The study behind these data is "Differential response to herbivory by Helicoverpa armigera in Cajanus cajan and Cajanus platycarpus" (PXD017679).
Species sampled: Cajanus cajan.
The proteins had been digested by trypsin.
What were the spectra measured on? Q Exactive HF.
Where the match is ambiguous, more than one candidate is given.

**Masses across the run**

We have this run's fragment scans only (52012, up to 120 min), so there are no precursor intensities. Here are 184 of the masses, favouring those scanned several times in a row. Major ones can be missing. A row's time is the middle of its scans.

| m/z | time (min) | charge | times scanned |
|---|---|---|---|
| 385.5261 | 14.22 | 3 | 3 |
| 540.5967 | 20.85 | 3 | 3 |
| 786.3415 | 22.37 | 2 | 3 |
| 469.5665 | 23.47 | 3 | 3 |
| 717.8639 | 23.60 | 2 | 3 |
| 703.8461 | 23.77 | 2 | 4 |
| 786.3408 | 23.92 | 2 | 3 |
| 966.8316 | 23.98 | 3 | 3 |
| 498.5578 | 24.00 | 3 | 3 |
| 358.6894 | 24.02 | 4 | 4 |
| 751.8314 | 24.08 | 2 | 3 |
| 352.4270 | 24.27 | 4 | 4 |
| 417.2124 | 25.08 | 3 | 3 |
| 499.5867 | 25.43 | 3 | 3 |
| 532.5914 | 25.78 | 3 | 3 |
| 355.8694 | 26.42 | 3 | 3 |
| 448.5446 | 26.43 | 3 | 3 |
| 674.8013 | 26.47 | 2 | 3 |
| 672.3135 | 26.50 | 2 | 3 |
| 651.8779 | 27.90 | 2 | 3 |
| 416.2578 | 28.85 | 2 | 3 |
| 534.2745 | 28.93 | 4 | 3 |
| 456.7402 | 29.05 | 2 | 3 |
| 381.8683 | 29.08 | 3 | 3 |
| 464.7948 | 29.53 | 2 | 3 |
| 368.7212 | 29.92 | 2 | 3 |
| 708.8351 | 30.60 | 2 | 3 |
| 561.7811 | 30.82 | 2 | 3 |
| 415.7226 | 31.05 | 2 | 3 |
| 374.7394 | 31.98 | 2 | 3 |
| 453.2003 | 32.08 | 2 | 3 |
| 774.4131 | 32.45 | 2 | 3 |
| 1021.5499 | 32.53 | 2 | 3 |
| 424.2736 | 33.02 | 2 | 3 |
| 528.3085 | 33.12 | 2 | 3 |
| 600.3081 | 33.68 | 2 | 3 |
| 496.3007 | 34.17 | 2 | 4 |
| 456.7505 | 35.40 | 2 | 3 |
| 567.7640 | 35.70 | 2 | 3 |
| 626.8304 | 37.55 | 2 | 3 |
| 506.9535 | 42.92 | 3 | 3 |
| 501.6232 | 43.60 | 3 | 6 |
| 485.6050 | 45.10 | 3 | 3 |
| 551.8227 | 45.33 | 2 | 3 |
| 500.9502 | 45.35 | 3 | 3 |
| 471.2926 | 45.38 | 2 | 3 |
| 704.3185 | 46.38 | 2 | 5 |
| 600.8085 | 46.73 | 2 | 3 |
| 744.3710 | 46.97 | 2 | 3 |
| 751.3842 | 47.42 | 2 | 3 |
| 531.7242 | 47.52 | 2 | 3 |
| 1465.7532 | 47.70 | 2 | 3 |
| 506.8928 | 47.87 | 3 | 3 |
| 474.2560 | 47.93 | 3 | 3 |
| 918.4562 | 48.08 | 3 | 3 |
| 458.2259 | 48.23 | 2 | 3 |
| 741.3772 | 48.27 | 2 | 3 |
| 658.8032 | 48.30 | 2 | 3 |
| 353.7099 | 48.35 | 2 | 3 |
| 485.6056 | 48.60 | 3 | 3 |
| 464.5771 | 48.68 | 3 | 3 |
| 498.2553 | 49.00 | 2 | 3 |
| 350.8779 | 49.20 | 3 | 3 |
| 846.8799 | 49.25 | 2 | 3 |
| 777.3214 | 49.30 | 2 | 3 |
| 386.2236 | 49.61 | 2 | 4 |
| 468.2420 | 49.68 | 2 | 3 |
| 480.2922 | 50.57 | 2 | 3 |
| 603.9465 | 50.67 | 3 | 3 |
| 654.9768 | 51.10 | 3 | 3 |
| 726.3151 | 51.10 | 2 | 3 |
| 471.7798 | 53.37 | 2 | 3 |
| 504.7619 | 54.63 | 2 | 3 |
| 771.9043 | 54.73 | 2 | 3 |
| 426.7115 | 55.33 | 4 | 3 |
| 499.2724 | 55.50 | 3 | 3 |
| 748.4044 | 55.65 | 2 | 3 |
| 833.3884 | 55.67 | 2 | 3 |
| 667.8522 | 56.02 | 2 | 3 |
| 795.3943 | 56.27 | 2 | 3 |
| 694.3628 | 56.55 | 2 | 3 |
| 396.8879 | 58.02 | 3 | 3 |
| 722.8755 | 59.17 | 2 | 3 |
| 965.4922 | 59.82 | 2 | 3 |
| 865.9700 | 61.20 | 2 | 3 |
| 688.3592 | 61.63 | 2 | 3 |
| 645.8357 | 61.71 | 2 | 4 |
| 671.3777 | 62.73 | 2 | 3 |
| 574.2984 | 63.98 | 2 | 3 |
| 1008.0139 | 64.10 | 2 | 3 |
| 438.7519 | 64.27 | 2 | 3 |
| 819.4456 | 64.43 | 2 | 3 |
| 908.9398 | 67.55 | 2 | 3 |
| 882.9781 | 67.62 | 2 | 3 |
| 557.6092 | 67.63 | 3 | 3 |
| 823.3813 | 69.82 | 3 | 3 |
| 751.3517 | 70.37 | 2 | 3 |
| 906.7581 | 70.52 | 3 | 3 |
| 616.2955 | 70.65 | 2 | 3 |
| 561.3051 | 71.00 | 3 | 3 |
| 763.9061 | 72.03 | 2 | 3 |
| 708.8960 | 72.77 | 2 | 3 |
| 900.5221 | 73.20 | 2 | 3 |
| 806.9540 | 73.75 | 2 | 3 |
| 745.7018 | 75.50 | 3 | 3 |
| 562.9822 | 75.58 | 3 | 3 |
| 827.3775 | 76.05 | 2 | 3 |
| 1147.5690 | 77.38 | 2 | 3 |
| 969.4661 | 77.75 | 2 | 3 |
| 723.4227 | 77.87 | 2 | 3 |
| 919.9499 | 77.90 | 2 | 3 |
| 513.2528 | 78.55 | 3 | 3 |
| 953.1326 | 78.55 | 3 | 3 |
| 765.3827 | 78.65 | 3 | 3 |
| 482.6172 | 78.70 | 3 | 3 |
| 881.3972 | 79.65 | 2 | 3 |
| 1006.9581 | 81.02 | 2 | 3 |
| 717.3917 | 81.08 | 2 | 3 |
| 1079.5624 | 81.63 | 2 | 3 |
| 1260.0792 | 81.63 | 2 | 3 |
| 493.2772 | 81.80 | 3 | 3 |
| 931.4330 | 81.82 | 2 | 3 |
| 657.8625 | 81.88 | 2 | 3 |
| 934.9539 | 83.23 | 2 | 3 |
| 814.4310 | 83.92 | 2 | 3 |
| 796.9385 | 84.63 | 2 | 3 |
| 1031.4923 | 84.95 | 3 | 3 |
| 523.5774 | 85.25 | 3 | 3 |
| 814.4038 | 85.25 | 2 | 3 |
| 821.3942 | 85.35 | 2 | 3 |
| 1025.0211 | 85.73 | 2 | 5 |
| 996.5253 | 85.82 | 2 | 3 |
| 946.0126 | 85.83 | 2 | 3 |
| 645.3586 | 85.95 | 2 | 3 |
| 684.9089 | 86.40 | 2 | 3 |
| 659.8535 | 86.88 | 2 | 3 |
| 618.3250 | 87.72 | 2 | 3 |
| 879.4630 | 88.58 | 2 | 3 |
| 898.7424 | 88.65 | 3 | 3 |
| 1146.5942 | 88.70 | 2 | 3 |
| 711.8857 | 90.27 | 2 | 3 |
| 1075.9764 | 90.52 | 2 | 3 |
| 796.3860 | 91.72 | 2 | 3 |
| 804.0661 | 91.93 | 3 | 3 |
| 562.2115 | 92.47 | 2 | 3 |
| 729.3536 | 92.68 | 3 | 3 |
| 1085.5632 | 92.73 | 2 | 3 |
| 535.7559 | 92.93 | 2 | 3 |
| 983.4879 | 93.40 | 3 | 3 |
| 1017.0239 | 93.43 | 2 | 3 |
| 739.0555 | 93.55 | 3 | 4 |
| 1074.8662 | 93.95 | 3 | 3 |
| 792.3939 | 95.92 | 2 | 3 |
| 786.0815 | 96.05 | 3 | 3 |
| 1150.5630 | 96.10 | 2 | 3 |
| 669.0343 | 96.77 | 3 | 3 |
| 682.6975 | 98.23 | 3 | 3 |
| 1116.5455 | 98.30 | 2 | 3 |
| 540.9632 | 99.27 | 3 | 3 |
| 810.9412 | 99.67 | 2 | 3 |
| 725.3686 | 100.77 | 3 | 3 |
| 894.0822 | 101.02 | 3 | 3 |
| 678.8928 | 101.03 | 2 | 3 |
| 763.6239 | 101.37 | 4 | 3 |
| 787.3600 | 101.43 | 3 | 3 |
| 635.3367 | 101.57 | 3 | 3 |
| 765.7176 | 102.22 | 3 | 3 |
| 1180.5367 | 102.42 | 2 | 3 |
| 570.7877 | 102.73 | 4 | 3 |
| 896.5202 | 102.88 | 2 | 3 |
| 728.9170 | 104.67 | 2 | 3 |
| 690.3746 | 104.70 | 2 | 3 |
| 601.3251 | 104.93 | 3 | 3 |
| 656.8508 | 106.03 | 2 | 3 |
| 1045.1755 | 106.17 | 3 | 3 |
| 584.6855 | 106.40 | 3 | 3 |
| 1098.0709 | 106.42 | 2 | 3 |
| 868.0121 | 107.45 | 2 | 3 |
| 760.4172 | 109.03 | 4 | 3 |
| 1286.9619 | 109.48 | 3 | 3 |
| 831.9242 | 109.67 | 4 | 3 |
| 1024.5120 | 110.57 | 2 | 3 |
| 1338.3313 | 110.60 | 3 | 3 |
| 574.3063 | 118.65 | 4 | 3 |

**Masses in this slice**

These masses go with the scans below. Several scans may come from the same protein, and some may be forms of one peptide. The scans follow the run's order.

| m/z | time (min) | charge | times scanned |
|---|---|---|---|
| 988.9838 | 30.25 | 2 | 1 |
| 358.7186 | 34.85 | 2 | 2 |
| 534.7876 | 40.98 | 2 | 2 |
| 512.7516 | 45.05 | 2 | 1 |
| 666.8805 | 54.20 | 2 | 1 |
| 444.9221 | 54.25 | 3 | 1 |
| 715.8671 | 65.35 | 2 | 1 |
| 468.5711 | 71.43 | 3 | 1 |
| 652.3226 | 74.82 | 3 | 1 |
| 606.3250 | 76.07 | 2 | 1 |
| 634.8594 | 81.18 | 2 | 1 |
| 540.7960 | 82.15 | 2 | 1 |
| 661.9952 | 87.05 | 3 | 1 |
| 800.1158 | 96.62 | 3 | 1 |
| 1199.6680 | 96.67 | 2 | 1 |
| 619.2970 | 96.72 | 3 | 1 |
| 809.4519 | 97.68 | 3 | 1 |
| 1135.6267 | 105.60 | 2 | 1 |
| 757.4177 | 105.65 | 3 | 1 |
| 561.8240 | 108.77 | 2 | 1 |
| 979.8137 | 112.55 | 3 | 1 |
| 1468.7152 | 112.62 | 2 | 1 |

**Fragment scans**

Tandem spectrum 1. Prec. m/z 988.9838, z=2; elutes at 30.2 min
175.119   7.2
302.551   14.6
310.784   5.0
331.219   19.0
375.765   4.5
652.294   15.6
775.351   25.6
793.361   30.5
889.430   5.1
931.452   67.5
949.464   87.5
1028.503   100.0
Possible sequences: unassigned

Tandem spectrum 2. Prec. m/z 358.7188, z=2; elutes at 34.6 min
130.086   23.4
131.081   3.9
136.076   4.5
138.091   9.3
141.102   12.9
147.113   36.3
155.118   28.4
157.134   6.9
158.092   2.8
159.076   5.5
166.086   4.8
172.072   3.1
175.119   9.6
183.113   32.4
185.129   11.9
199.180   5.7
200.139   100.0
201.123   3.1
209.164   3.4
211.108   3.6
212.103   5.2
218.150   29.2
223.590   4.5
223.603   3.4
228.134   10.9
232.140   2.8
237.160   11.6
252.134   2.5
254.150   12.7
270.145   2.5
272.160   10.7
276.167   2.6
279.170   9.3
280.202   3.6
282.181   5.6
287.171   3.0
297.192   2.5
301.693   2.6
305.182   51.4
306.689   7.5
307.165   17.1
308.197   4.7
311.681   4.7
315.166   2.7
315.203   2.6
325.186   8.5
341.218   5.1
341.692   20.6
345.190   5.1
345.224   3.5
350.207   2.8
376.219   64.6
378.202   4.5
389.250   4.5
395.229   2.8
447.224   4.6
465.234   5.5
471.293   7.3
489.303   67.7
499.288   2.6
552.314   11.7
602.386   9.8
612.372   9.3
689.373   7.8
Possible sequences:
1. NLLASAK: almost certain
From: 5-methyltetrahydropteroyltriglutamate--homocysteine S-methyltransferase (KK1_014786, A0A151SX55)
Ions assigned: {"y1": 147.113, "y2": 218.150, "y3": 305.182, "y4": 376.219, "y5": 489.303, "y6": 602.386, "b2": 228.134, "b3": 341.218, "b5": 499.288, "y1-NH3": 130.086, "y2-NH3": 201.123, "y3-H2O": 287.171, "y5-H2O": 471.293, "b2-NH3": 211.108, "b4-NH3": 395.229, "b6-H2O": 552.314, "a2": 200.139, "prec-NH3++": 350.207, "int AS-CO": 131.081, "int LA-CO": 157.134, "int AS": 159.076, "int LA": 185.129, "int LAS-H2O": 254.150, "int LAS": 272.160}

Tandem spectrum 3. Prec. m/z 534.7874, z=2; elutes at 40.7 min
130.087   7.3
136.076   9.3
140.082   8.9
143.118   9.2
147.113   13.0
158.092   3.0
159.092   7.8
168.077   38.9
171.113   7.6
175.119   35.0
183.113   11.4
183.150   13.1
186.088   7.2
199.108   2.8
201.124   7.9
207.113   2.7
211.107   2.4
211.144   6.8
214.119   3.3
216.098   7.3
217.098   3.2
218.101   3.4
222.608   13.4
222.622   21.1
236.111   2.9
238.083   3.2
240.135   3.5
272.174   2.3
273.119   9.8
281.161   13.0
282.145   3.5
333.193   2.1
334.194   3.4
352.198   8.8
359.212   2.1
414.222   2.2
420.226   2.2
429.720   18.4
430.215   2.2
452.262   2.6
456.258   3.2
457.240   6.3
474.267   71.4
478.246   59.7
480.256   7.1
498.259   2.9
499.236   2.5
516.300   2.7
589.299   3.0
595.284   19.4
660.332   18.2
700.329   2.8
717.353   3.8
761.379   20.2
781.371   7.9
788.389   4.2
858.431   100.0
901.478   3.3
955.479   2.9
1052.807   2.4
Possible sequences:
1. IPPTGEIADR: almost certain
From: 5-methyltetrahydropteroyltriglutamate--homocysteine S-methyltransferase (KK1_014786, A0A151SX55)
Ions assigned: {"y1": 175.119, "y4": 474.267, "y6": 660.332, "y7": 761.379, "y8": 858.431, "y8++": 429.720, "y9": 955.479, "y9++": 478.246, "b2": 211.144, "y1-NH3": 158.092, "y2-NH3": 273.119, "y4-H2O": 456.258, "y4-NH3": 457.240, "a2": 183.150, "int PT-CO": 171.113, "int PT": 199.108, "int PTGEI": 498.259}

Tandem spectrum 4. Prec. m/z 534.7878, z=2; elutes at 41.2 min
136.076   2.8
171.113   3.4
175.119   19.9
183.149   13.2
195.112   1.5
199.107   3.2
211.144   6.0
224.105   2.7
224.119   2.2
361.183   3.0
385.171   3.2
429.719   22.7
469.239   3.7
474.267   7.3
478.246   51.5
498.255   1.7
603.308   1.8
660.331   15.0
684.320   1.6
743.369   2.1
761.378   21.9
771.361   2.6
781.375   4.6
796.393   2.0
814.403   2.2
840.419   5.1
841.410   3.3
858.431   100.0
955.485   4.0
The same precursor as scan 3. Shared peaks include that scan's y1, y4, y6, y7, y8, y8++, y9 and y9++.
Possible sequences:
1. IPPTGEIADR: almost certain
From: 5-methyltetrahydropteroyltriglutamate--homocysteine S-methyltransferase (KK1_014786, A0A151SX55)
Ions assigned: {"y1": 175.119, "y3": 361.183, "y4": 474.267, "y5": 603.308, "y6": 660.331, "y7": 761.378, "y8": 858.431, "y8++": 429.719, "y9": 955.485, "y9++": 478.246, "b2": 211.144, "y7-H2O": 743.369, "y8-H2O": 840.419, "y8-NH3": 841.410, "y9-H2O++": 469.239, "a2": 183.149, "int PT-CO": 171.113, "int PP": 195.112, "int PT": 199.107, "int PTGE": 385.171, "int PTGEI": 498.255}

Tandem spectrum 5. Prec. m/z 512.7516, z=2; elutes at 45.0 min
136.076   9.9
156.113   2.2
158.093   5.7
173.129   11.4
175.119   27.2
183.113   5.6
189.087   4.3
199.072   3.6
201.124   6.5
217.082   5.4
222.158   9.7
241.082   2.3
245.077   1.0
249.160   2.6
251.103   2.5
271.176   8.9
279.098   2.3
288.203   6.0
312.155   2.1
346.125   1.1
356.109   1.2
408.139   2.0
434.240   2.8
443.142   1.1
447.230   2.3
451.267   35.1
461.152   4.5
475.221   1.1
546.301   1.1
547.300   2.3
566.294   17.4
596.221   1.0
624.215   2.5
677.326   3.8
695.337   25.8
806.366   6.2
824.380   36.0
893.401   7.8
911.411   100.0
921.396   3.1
Possible sequences:
1. ISEEDYIR: almost certain
From: 5-methyltetrahydropteroyltriglutamate--homocysteine S-methyltransferase (KK1_014786, A0A151SX55)
Ions assigned: {"y1": 175.119, "y2": 288.203, "y3": 451.267, "y4": 566.294, "y5": 695.337, "y6": 824.380, "y7": 911.411, "b2": 201.124, "y1-NH3": 158.093, "y2-NH3": 271.176, "y3-NH3": 434.240, "y5-H2O": 677.326, "y6-H2O": 806.366, "y7-H2O": 893.401, "b2-H2O": 183.113, "b3-H2O": 312.155, "a2": 173.129, "int SE-CO": 189.087, "int SE-H2O": 199.072, "int SE": 217.082, "int ED": 245.077, "int DY-CO": 251.103, "int DY": 279.098, "int SEE": 346.125, "int EDY": 408.139, "int SEED": 461.152, "immonium Y": 136.076}

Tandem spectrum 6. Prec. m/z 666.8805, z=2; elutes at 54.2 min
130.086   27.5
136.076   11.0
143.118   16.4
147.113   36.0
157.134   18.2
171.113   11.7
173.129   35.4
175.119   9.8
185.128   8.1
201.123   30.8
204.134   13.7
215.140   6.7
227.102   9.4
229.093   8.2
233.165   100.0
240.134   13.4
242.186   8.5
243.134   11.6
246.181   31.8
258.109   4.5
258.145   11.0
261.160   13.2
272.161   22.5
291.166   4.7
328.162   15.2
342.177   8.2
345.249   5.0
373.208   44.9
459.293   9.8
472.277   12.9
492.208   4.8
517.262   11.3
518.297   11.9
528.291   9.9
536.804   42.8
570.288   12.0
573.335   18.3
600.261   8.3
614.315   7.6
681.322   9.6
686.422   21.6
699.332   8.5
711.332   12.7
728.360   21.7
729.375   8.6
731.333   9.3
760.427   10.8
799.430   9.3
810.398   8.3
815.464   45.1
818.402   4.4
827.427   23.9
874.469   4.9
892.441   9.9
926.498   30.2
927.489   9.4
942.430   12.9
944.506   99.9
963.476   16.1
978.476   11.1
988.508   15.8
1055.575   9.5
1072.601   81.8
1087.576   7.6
Possible sequences:
1. FIKEEINNVVK: almost certain
From: 5-methyltetrahydropteroyltriglutamate--homocysteine S-methyltransferase (KK1_014786, A0A151SX55)
Ions assigned: {"y1": 147.113, "y2": 246.181, "y3": 345.249, "y4": 459.293, "y5": 573.335, "y6": 686.422, "y7": 815.464, "y8": 944.506, "y9": 1072.601, "y9++": 536.804, "b2": 261.160, "b4": 518.297, "b6": 760.427, "b7": 874.469, "b8": 988.508, "b9": 1087.576, "y1-NH3": 130.086, "y8-H2O": 926.498, "y9-NH3": 1055.575, "y9-NH3++": 528.291, "a2": 233.165, "int EI-CO": 215.140, "int NN": 229.093, "int KE-H2O": 240.134, "int IK": 242.186, "int EI": 243.134, "int KE": 258.145, "int NNV": 328.162, "int INN": 342.177}

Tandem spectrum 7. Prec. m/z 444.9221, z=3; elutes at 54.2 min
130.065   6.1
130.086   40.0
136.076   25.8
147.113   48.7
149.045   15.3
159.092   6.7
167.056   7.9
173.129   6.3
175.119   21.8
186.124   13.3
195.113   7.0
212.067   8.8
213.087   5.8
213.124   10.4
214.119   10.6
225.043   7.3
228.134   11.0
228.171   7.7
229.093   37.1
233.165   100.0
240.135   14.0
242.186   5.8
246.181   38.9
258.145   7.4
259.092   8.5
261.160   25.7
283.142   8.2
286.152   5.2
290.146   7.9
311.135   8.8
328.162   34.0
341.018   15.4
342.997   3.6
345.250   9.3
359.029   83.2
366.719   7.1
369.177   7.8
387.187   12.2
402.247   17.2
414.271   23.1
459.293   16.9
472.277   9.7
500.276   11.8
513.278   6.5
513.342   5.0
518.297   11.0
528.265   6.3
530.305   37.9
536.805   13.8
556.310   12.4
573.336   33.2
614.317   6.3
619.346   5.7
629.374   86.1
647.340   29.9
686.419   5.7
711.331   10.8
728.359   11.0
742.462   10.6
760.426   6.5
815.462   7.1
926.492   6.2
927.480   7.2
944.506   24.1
Same neutral mass as scan 6, in a different charge state and at about the same time. Shared peaks include scan 6's y2, y3, y4, y5, y6, y7, y8 and y9++.
Possible sequences:
1. FIKEEINNVVK: almost certain
From: 5-methyltetrahydropteroyltriglutamate--homocysteine S-methyltransferase (KK1_014786, A0A151SX55)
Ions assigned: {"y1": 147.113, "y2": 246.181, "y3": 345.250, "y3++": 173.129, "y4": 459.293, "y5": 573.336, "y6": 686.419, "y7": 815.462, "y8": 944.506, "y9++": 536.805, "b2": 261.160, "b4": 518.297, "b5": 647.340, "b6": 760.426, "y1-NH3": 130.086, "y2-H2O": 228.171, "y5-NH3": 556.310, "y8-H2O": 926.492, "y8-NH3": 927.480, "b3-H2O++": 186.124, "a2": 233.165, "a5": 619.346, "int NV": 214.119, "int IN": 228.134, "int NN": 229.093, "int KE-H2O": 240.135, "int IK": 242.186, "int KE": 258.145, "int EE": 259.092, "int NNV": 328.162, "int KEE-H2O": 369.177, "int KEE": 387.187}
Likely interfering peptide: FLVQVQR (2+, m/z 445.27): y1 175.119, y3 402.247, y4 530.305, y5 629.374, y6 742.462

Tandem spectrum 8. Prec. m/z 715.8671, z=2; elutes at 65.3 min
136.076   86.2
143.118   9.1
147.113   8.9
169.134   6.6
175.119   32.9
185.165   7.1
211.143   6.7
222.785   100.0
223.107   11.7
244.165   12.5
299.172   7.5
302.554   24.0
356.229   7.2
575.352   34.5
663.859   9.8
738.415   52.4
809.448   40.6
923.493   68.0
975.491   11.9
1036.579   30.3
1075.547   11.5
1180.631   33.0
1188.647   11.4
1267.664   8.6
Possible sequences:
1. YSGSLNAYSTIVR: almost certain
From: Mitochondrial uncoupling protein 1 (KK1_031249, A0A151RX68)
Ions assigned: {"y1": 175.119, "y5": 575.352, "y6": 738.415, "y7": 809.448, "y8": 923.493, "y9": 1036.579, "y11": 1180.631, "y12": 1267.664, "a2": 223.107, "int LNA": 299.172, "immonium Y": 136.076}

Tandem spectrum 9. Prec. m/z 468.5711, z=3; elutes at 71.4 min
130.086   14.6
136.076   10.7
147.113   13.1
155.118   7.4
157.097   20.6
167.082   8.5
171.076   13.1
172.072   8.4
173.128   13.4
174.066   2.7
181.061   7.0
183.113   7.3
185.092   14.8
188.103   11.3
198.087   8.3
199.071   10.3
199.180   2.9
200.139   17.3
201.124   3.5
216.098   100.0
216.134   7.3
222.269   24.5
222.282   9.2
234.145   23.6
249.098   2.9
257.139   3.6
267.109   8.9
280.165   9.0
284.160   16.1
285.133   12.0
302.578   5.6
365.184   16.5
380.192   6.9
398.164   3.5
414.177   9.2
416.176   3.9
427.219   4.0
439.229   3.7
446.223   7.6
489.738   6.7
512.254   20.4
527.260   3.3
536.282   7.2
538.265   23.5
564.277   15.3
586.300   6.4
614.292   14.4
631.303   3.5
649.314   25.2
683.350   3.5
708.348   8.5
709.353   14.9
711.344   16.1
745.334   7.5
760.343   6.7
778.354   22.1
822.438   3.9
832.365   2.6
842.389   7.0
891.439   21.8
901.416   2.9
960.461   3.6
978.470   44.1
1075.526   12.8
Possible sequences: unknown

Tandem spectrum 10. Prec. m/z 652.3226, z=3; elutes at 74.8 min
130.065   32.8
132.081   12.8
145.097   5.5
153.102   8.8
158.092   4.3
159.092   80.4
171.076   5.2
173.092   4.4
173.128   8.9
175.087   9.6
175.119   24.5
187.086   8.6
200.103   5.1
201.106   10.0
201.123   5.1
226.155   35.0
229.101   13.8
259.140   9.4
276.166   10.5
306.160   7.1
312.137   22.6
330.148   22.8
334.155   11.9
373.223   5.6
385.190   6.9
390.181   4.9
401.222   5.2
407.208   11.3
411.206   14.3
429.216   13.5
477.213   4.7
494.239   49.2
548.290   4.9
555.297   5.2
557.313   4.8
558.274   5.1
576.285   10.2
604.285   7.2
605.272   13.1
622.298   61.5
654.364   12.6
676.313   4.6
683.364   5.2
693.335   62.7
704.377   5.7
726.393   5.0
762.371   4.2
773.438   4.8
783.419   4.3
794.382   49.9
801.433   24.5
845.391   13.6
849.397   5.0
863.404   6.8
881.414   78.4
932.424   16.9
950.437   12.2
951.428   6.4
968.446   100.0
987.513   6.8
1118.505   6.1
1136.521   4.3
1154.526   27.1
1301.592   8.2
Possible sequences:
1. PKPMTVFWSSTAQSMTR: almost certain
From: 5-methyltetrahydropteroyltriglutamate--homocysteine S-methyltransferase (KK1_014786, A0A151SX55)
Ions assigned: {"y1": 175.119, "y2": 276.166, "y3": 407.208, "y4": 494.239, "y5": 622.298, "y6": 693.335, "y7": 794.382, "y8": 881.414, "y9": 968.446, "y10": 1154.526, "y11": 1301.592, "b2": 226.155, "b5": 555.297, "b6": 654.364, "b7": 801.433, "b7++": 401.222, "b8": 987.513, "y1-NH3": 158.092, "y2-NH3": 259.140, "y3-NH3": 390.181, "y4-NH3": 477.213, "y5-H2O": 604.285, "y5-NH3": 605.272, "y6-NH3": 676.313, "y8-H2O": 863.404, "y9-H2O": 950.437, "y9-NH3": 951.428, "y10-H2O": 1136.521, "b3-H2O++": 153.102, "b7-H2O": 783.419, "a7": 773.438, "int TA-CO": 145.097, "int TA": 173.092, "int TV-CO": 173.128, "int AQ": 200.103, "int PM-CO": 201.106, "int TV": 201.123, "int PM": 229.101, "int FW-CO": 306.160, "int PMT-H2O": 312.137, "int PMT": 330.148, "int FW": 334.155, "int PMTV": 429.216, "int PMTVF": 576.285, "immonium W": 159.092}

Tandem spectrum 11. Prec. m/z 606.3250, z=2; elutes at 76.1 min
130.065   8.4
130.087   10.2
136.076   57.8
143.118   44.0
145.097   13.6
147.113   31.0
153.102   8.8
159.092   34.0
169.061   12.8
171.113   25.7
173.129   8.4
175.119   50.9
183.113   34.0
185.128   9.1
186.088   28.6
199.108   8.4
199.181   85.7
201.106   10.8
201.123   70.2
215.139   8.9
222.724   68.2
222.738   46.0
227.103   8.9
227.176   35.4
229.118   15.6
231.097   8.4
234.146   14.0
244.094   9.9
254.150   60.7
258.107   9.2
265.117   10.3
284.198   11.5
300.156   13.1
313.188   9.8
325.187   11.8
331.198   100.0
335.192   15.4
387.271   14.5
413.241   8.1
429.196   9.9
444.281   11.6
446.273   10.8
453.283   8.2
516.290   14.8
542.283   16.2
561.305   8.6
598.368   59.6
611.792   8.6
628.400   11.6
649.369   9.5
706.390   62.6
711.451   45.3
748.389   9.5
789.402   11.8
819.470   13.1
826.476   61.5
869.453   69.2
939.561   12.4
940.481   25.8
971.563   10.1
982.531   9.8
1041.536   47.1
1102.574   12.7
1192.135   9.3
Possible sequences:
1. AVTAYGFDIVR: almost certain
From: 5-methyltetrahydropteroyltriglutamate--homocysteine S-methyltransferase (KK1_014786, A0A151SX55)
Ions assigned: {"y1": 175.119, "y3": 387.271, "y5": 649.369, "y5++": 325.187, "y6": 706.390, "y7": 869.453, "y8": 940.481, "y9": 1041.536, "b2": 171.113, "b2-H2O": 153.102, "b3-H2O": 254.150, "a2": 143.118, "immonium Y": 136.076}

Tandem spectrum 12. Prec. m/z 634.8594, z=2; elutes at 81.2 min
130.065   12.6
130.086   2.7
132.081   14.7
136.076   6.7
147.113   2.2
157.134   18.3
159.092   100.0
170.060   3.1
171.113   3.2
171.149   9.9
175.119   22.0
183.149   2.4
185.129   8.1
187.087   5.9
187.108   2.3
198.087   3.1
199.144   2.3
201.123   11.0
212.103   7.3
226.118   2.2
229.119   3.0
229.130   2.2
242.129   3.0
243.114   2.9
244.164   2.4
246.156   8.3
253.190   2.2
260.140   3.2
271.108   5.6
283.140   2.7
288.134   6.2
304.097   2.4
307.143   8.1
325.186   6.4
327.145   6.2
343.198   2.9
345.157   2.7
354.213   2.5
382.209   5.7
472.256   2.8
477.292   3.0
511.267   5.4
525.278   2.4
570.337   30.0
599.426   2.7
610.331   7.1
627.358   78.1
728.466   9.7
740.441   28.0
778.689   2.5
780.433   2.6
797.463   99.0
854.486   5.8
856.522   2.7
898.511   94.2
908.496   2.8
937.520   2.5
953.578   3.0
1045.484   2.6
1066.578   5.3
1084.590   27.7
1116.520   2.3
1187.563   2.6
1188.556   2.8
Possible sequences:
1. ALWTGLGPNIAR: about even
2. ALWTGIGPNIAR: about even
I/L variants: identical fragment masses.
From: Mitochondrial uncoupling protein 1 (KK1_031249, A0A151RX68)
Ions assigned, taking the likeliest candidate: {"y1": 175.119, "y2": 246.156, "y5": 570.337, "y6": 627.358, "y7": 740.441, "y8": 797.463, "y9": 898.511, "y10": 1084.590, "b2": 185.129, "b4": 472.256, "y2-NH3": 229.130, "y6-NH3": 610.331, "y8-NH3": 780.433, "y10-H2O": 1066.578, "b5-H2O": 511.267, "a2": 157.134, "int GL": 171.113, "int PN": 212.103, "int WT-CO": 260.140, "int WT": 288.134, "int PNI": 325.186, "int WTG-H2O": 327.145, "int WTG": 345.157, "int LGPN": 382.209, "immonium W": 159.092}

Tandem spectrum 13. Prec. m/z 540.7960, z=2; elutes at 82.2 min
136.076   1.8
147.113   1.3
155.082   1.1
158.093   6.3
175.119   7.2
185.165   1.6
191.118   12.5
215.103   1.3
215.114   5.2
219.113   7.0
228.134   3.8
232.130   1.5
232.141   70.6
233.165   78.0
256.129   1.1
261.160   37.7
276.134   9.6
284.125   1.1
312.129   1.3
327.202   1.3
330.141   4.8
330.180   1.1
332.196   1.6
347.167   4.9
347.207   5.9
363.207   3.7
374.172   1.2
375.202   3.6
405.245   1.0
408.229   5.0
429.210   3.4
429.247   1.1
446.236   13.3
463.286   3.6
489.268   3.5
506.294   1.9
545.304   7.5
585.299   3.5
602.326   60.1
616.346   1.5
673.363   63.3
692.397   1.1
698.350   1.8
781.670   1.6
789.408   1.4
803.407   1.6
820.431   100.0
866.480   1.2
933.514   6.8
Possible sequences:
1. FLFAGVVDGR: almost certain
From: 5-methyltetrahydropteroyltriglutamate--homocysteine S-methyltransferase (KK1_014786, A0A151SX55)
Ions assigned: {"y1": 175.119, "y2": 232.141, "y3": 347.167, "y4": 446.236, "y5": 545.304, "y6": 602.326, "y7": 673.363, "y8": 820.431, "y9": 933.514, "b2": 261.160, "b3": 408.229, "y1-NH3": 158.093, "y2-NH3": 215.114, "y3-NH3": 330.141, "y4-NH3": 429.210, "y6-NH3": 585.299, "y8-NH3": 803.407, "a2": 233.165, "int FA-CO": 191.118, "int VD": 215.103, "int FA": 219.113, "int AGV": 228.134, "int FAG": 276.134, "int AGVV": 327.202, "int LFA": 332.196, "int FAGV": 375.202}

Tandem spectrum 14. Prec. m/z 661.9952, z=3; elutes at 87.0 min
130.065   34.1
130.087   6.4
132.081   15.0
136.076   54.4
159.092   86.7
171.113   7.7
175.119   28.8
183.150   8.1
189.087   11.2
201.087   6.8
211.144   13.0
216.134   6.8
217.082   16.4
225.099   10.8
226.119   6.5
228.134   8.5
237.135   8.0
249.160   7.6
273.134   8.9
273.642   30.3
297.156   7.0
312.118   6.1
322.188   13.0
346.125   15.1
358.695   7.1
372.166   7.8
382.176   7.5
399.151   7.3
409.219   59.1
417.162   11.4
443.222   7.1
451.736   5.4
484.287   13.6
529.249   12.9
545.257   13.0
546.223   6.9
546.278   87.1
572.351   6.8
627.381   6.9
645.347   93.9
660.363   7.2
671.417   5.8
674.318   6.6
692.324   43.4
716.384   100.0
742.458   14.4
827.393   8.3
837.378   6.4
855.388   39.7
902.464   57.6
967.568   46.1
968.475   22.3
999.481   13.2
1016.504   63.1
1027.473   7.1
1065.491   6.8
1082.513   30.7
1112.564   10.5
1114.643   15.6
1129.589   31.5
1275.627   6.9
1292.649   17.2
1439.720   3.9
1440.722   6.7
Possible sequences:
1. KSEEAFYLNWAVHSFR: almost certain
From: 5-methyltetrahydropteroyltriglutamate--homocysteine S-methyltransferase (KK1_014786, A0A151SX55)
Ions assigned: {"y1": 175.119, "y2": 322.188, "y3": 409.219, "y4": 546.278, "y4++": 273.642, "y5": 645.347, "y6": 716.384, "y6++": 358.695, "y7": 902.464, "y7++": 451.736, "y8": 1016.504, "y9": 1129.589, "y10": 1292.649, "y11": 1439.720, "b2": 216.134, "b5": 545.257, "b5++": 273.134, "b6": 692.324, "b7": 855.388, "b8": 968.475, "b9": 1082.513, "y4-NH3": 529.249, "y7-NH3++": 443.222, "y8-NH3": 999.481, "y9-NH3": 1112.564, "y10-NH3": 1275.627, "b6-H2O": 674.318, "b7-H2O": 837.378, "b9-NH3": 1065.491, "a7": 827.393, "int AV": 171.113, "int SE-CO": 189.087, "int EA": 201.087, "int SE": 217.082, "int HS": 225.099, "int LN": 228.134, "int VH": 237.135, "int SEE": 346.125, "int NWA": 372.166, "int AFY": 382.176, "int SEEA": 417.162, "immonium Y": 136.076, "immonium W": 159.092, "y11 isotope": 1440.722}
Likely interfering peptide: LPFPQAVLINGR (2+, m/z 662.89): b2 211.144, y5 572.351, y6 671.417, y7 742.458, y9 967.568, y10 1114.643

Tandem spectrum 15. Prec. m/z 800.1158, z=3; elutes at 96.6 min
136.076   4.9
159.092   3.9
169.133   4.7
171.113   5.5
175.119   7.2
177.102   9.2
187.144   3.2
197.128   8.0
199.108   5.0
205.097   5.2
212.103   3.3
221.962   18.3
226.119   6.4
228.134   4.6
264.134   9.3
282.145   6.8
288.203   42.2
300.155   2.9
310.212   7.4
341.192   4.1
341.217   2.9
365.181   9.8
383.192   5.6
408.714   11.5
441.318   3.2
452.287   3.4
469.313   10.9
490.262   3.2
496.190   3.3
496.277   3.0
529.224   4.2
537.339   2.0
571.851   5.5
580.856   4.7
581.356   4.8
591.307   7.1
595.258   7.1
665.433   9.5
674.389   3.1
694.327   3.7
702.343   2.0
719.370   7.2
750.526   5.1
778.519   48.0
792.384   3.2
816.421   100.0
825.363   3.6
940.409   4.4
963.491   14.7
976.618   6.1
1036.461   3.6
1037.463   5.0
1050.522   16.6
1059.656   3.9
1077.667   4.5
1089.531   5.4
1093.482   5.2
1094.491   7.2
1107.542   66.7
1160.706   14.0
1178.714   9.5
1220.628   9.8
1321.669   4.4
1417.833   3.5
Possible sequences:
1. KLNLPVLPTTTIGSFPQTSDLR: almost certain
From: 5-methyltetrahydropteroyltriglutamate--homocysteine S-methyltransferase (KK1_014786, A0A151SX55)
Ions assigned: {"y1": 175.119, "y2": 288.203, "y4": 490.262, "y5": 591.307, "y6": 719.370, "y7": 816.421, "y7++": 408.714, "y8": 963.491, "y9": 1050.522, "y10": 1107.542, "y11": 1220.628, "y12": 1321.669, "b4": 469.313, "b6": 665.433, "b7": 778.519, "b9": 976.618, "b10": 1077.667, "b11": 1178.714, "y6-NH3": 702.343, "y10-H2O": 1089.531, "b4-NH3": 452.287, "b10-H2O": 1059.656, "b11-H2O": 1160.706, "b11-H2O++": 580.856, "b14-H2O": 1417.833, "a4": 441.318, "a7": 750.526, "int PV-CO": 169.133, "int IG": 171.113, "int PV": 197.128, "int PT": 199.108, "int PQ": 226.119, "int LN": 228.134, "int PTT-H2O": 282.145, "int PTT": 300.155, "int LPV": 310.212, "int LNL": 341.217, "int PQTSD": 529.224, "b11-H2O++ isotope": 581.356}

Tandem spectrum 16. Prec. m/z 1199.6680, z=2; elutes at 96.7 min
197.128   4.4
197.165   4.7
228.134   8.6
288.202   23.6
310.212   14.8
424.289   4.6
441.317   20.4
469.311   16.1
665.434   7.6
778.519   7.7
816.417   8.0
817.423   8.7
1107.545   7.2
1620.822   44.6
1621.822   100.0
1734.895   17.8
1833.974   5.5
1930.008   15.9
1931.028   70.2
The same neutral mass as scan 15, in a different charge state and at about the same time. The peaks in common include that scan's b4, b6, b7, y2, y7 and y10.
Possible sequences:
1. KLNLPVLPTTTIGSFPQTSDLR: highly likely
From: 5-methyltetrahydropteroyltriglutamate--homocysteine S-methyltransferase (KK1_014786, A0A151SX55)
Ions assigned: {"y2": 288.202, "y7": 816.417, "y10": 1107.545, "y15": 1620.822, "y18": 1930.008, "b4": 469.311, "b6": 665.434, "b7": 778.519, "a4": 441.317, "int LPV": 310.212}

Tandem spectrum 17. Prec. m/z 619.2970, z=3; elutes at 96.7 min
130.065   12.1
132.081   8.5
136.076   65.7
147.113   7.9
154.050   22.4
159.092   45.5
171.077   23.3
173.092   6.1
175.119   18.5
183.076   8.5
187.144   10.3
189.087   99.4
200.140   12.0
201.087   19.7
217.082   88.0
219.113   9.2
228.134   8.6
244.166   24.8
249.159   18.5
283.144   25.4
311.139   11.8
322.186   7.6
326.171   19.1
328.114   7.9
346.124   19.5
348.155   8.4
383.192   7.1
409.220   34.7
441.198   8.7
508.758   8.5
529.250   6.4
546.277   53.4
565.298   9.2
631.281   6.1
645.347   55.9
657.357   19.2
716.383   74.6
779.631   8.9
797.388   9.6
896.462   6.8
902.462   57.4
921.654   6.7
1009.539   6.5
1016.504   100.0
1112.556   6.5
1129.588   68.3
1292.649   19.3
Against scan 14, the neutral mass is about 128.09 Da lighter. The peaks in common include that scan's y3, y4, y5, y6, y7, y8, y9 and y10.
Possible sequences:
1. SEEAFYLNWAVHSFR: almost certain
From: 5-methyltetrahydropteroyltriglutamate--homocysteine S-methyltransferase (KK1_014786, A0A151SX55)
Ions assigned: {"y1": 175.119, "y2": 322.186, "y3": 409.220, "y4": 546.277, "y5": 645.347, "y6": 716.383, "y7": 902.462, "y8": 1016.504, "y8++": 508.758, "y9": 1129.588, "y9++": 565.298, "y10": 1292.649, "b2": 217.082, "b3": 346.124, "y4-NH3": 529.250, "y9-NH3": 1112.556, "b3-H2O": 328.114, "a2": 189.087, "int EA-CO": 173.092, "int EA-H2O": 183.076, "int LN-CO": 200.140, "int EA": 201.087, "int AF": 219.113, "int LN": 228.134, "int FY-CO": 283.144, "int FY": 311.139, "int EAF": 348.155, "immonium Y": 136.076, "immonium W": 159.092}

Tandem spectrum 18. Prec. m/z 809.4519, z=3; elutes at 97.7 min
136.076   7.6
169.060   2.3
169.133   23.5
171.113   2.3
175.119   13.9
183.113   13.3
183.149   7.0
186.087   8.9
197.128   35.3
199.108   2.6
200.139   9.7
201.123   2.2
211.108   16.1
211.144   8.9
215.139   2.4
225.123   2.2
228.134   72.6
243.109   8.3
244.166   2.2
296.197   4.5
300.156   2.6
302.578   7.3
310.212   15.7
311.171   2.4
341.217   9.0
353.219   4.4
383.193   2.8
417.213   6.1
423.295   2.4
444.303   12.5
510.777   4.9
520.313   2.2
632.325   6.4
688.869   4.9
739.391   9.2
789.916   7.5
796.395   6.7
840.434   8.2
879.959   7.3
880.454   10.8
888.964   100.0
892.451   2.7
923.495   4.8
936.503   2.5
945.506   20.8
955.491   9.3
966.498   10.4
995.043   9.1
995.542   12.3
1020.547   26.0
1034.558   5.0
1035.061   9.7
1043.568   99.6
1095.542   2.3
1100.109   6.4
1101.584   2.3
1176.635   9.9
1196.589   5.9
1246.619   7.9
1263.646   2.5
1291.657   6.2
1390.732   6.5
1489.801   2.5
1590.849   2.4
Possible sequences:
1. LNLPVLPTTTIGSFPQTSDLRR: almost certain
From: 5-methyltetrahydropteroyltriglutamate--homocysteine S-methyltransferase (KK1_014786, A0A151SX55)
Ions assigned: {"y1": 175.119, "y3": 444.303, "y11": 1263.646, "y11++": 632.325, "y12++": 688.869, "y13++": 739.391, "y14++": 789.916, "y15++": 840.434, "y16++": 888.964, "y17++": 945.506, "y18++": 995.043, "y19++": 1043.568, "y20++": 1100.109, "b2": 228.134, "b3": 341.217, "y8-NH3": 955.491, "y9-H2O": 1101.584, "y11-NH3": 1246.619, "y16-H2O++": 879.959, "y16-NH3++": 880.454, "y17-H2O++": 936.503, "y19-H2O++": 1034.558, "y19-NH3++": 1035.061, "b2-NH3": 211.108, "b5-NH3": 520.313, "a2": 200.139, "int PV-CO": 169.133, "int IG": 171.113, "int LP-CO": 183.149, "int PV": 197.128, "int PT": 199.108, "int LP": 211.144, "int TI": 215.139, "int PTT": 300.156, "int LPV": 310.212, "int LPVL": 423.295, "y18++ isotope": 995.542}

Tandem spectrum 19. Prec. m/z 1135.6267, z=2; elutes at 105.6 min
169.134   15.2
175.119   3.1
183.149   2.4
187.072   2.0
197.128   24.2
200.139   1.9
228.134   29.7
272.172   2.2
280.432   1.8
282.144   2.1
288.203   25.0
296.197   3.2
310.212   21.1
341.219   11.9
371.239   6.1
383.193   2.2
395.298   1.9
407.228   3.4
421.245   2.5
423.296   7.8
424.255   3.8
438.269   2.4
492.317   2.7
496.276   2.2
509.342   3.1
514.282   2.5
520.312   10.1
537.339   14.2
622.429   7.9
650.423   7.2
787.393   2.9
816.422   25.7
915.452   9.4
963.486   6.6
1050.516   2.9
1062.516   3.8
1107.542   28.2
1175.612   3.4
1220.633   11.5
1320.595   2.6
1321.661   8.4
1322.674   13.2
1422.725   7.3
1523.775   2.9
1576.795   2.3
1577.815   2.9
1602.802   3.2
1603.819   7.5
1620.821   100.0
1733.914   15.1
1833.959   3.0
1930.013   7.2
Relative to scan 16, the neutral mass is about 128.08 Da lighter. Shared peaks include that scan's y2, y7, y10, y15 and y18. Moved by the same mass: that scan's b6 to 537.339 (b5 here), b7 to 650.423 (b6 here).
Possible sequences:
1. LNLPVLPTTTIGSFPQTSDLR: almost certain
From: 5-methyltetrahydropteroyltriglutamate--homocysteine S-methyltransferase (KK1_014786, A0A151SX55)
Ions assigned: {"y1": 175.119, "y2": 288.203, "y7": 816.422, "y8": 963.486, "y9": 1050.516, "y10": 1107.542, "y11": 1220.633, "y12": 1321.661, "y13": 1422.725, "y14": 1523.775, "y15": 1620.821, "y16": 1733.914, "y18": 1930.013, "b2": 228.134, "b3": 341.219, "b4": 438.269, "b5": 537.339, "b6": 650.423, "y15-H2O": 1602.802, "b4-NH3": 421.245, "b5-NH3": 520.312, "a2": 200.139, "a5": 509.342, "a6": 622.429, "int PV-CO": 169.134, "int PV": 197.128, "int LPV": 310.212, "int LPVL": 423.296, "int NLPV": 424.255, "y12 isotope": 1322.674}

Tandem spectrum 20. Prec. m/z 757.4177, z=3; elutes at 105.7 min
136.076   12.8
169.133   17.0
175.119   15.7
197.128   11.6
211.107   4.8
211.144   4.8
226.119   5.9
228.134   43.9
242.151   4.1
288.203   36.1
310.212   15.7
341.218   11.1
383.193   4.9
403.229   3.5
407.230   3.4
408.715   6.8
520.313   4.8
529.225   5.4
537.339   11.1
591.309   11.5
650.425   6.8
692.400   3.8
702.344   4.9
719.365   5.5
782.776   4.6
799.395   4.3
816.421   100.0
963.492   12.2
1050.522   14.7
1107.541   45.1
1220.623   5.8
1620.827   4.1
The same neutral mass as scan 19, in a different charge state and at about the same time. Recurring here: that scan's y1, y2, y7, y8, y9, y10, y11 and y15.
Possible sequences:
1. LNLPVLPTTTIGSFPQTSDLR: almost certain
From: 5-methyltetrahydropteroyltriglutamate--homocysteine S-methyltransferase (KK1_014786, A0A151SX55)
Ions assigned: {"y1": 175.119, "y2": 288.203, "y3": 403.229, "y5": 591.309, "y6": 719.365, "y7": 816.421, "y7++": 408.715, "y8": 963.492, "y9": 1050.522, "y10": 1107.541, "y11": 1220.623, "y15": 1620.827, "b2": 228.134, "b3": 341.218, "b5": 537.339, "b6": 650.425, "y6-NH3": 702.344, "y7-NH3": 799.395, "b2-NH3": 211.107, "b5-NH3": 520.313, "int PV-CO": 169.133, "int PV": 197.128, "int LP": 211.144, "int PQ": 226.119, "int LPV": 310.212, "int PQTSD": 529.225}

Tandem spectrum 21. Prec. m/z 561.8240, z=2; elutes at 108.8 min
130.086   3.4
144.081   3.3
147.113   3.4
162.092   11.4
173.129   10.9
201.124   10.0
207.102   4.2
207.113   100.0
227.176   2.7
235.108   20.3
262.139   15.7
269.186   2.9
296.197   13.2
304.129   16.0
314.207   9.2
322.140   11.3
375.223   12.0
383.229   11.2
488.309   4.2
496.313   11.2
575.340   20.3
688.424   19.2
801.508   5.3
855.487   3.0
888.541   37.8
Possible sequences:
1. SFSLLSLIDK: almost certain
From: 5-methyltetrahydropteroyltriglutamate--homocysteine S-methyltransferase (KK1_014786, A0A151SX55)
Ions assigned: {"y1": 147.113, "y2": 262.139, "y3": 375.223, "y4": 488.309, "y5": 575.340, "y6": 688.424, "y7": 801.508, "y8": 888.541, "b2": 235.108, "b3": 322.140, "y1-NH3": 130.086, "b3-H2O": 304.129, "a2": 207.113, "int SL-CO": 173.129, "int SL": 201.124, "int LL": 227.176, "int SLL-H2O": 296.197, "int SLL": 314.207}

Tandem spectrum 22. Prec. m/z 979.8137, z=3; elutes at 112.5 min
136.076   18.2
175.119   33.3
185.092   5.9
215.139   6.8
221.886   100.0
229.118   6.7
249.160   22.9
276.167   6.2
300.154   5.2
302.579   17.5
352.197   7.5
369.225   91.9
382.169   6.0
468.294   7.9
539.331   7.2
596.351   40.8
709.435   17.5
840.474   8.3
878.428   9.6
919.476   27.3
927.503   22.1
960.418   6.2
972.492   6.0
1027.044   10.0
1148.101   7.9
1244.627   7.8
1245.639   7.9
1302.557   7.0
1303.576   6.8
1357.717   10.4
Possible sequences:
1. YIPSNTFSYYDQVLDTTAM(ox)LGAVPPR as its M+2 isotope: highly likely
From: 5-methyltetrahydropteroyltriglutamate--homocysteine S-methyltransferase (KK1_014786, A0A151SX55)
Ions assigned: {"y1": 175.119, "y3": 369.225, "y4": 468.294, "y5": 539.331, "y6": 596.351, "y7": 709.435, "y9": 927.503, "y12": 1244.627, "y13": 1357.717, "y3-NH3": 352.197, "a2": 249.160, "int PS": 185.092, "int LD": 229.118, "immonium Y": 136.076, "y12 isotope": 1245.639}

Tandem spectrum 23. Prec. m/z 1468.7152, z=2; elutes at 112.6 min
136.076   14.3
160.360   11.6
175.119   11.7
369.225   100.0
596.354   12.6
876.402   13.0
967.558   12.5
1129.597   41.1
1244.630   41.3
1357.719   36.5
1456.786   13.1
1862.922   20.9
Possible sequences:
1. YIPSNTFSYYDQVLDTTAM(ox)LGAVPPR as its M+1 isotope: highly likely
From: 5-methyltetrahydropteroyltriglutamate--homocysteine S-methyltransferase (KK1_014786, A0A151SX55)
Ions assigned: {"y1": 175.119, "y3": 369.225, "y6": 596.354, "y11": 1129.597, "y12": 1244.630, "y13": 1357.719, "y14": 1456.786, "y17": 1862.922, "immonium Y": 136.076}

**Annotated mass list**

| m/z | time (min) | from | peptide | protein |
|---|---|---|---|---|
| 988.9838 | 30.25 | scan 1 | unknown | - |
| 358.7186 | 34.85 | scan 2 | NLLASAK | 5-methyltetrahydropteroyltriglutamate--homocysteine S-methyltransferase (A0A151SX55) |
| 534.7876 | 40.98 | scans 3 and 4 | IPPTGEIADR | 5-methyltetrahydropteroyltriglutamate--homocysteine S-methyltransferase (A0A151SX55) |
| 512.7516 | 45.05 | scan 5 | ISEEDYIR | 5-methyltetrahydropteroyltriglutamate--homocysteine S-methyltransferase (A0A151SX55) |
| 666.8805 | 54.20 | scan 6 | FIKEEINNVVK | 5-methyltetrahydropteroyltriglutamate--homocysteine S-methyltransferase (A0A151SX55) |
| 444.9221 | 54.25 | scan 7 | FIKEEINNVVK | 5-methyltetrahydropteroyltriglutamate--homocysteine S-methyltransferase (A0A151SX55) |
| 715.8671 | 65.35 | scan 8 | YSGSLNAYSTIVR | Mitochondrial uncoupling protein 1 (A0A151RX68) |
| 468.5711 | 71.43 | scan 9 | unknown | - |
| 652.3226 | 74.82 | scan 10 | PKPMTVFWSSTAQSMTR | 5-methyltetrahydropteroyltriglutamate--homocysteine S-methyltransferase (A0A151SX55) |
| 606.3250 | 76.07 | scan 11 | AVTAYGFDIVR | 5-methyltetrahydropteroyltriglutamate--homocysteine S-methyltransferase (A0A151SX55) |
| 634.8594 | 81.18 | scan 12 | ALWTGLGPNIAR (I or L uncertain) | Mitochondrial uncoupling protein 1 (A0A151RX68) |
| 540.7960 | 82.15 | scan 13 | FLFAGVVDGR | 5-methyltetrahydropteroyltriglutamate--homocysteine S-methyltransferase (A0A151SX55) |
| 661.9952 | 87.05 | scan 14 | KSEEAFYLNWAVHSFR | 5-methyltetrahydropteroyltriglutamate--homocysteine S-methyltransferase (A0A151SX55) |
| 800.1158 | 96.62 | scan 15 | KLNLPVLPTTTIGSFPQTSDLR | 5-methyltetrahydropteroyltriglutamate--homocysteine S-methyltransferase (A0A151SX55) |
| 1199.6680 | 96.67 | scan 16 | KLNLPVLPTTTIGSFPQTSDLR | 5-methyltetrahydropteroyltriglutamate--homocysteine S-methyltransferase (A0A151SX55) |
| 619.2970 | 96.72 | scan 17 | SEEAFYLNWAVHSFR | 5-methyltetrahydropteroyltriglutamate--homocysteine S-methyltransferase (A0A151SX55) |
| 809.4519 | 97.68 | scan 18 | LNLPVLPTTTIGSFPQTSDLRR | 5-methyltetrahydropteroyltriglutamate--homocysteine S-methyltransferase (A0A151SX55) |
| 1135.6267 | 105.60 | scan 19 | LNLPVLPTTTIGSFPQTSDLR | 5-methyltetrahydropteroyltriglutamate--homocysteine S-methyltransferase (A0A151SX55) |
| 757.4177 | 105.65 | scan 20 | LNLPVLPTTTIGSFPQTSDLR | 5-methyltetrahydropteroyltriglutamate--homocysteine S-methyltransferase (A0A151SX55) |
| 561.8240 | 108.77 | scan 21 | SFSLLSLIDK | 5-methyltetrahydropteroyltriglutamate--homocysteine S-methyltransferase (A0A151SX55) |
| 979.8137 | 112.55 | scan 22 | YIPSNTFSYYDQVLDTTAM(ox)LGAVPPR as its M+2 isotope | 5-methyltetrahydropteroyltriglutamate--homocysteine S-methyltransferase (A0A151SX55) |
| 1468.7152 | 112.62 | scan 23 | YIPSNTFSYYDQVLDTTAM(ox)LGAVPPR as its M+1 isotope | 5-methyltetrahydropteroyltriglutamate--homocysteine S-methyltransferase (A0A151SX55) |

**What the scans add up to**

- Scans 2, 3, 4, 5, 6, 7, 10, 11, 13, 14, 15, 16, 17, 18, 19, 20, 21, 22 and 23: 14 peptides of 5-methyltetrahydropteroyltriglutamate--homocysteine S-methyltransferase (KK1_014786, A0A151SX55). These scans cover residues 56-81, 174-183, 260-270, 287-296, 426-448, 458-476, 535-551, 617-632, 705-714 and 759-765 of its 765 residues.
- Scans 8 and 12: 2 peptides of Mitochondrial uncoupling protein 1 (KK1_031249, A0A151RX68). These scans cover residues 159-171 and 177-188 of its 298 residues.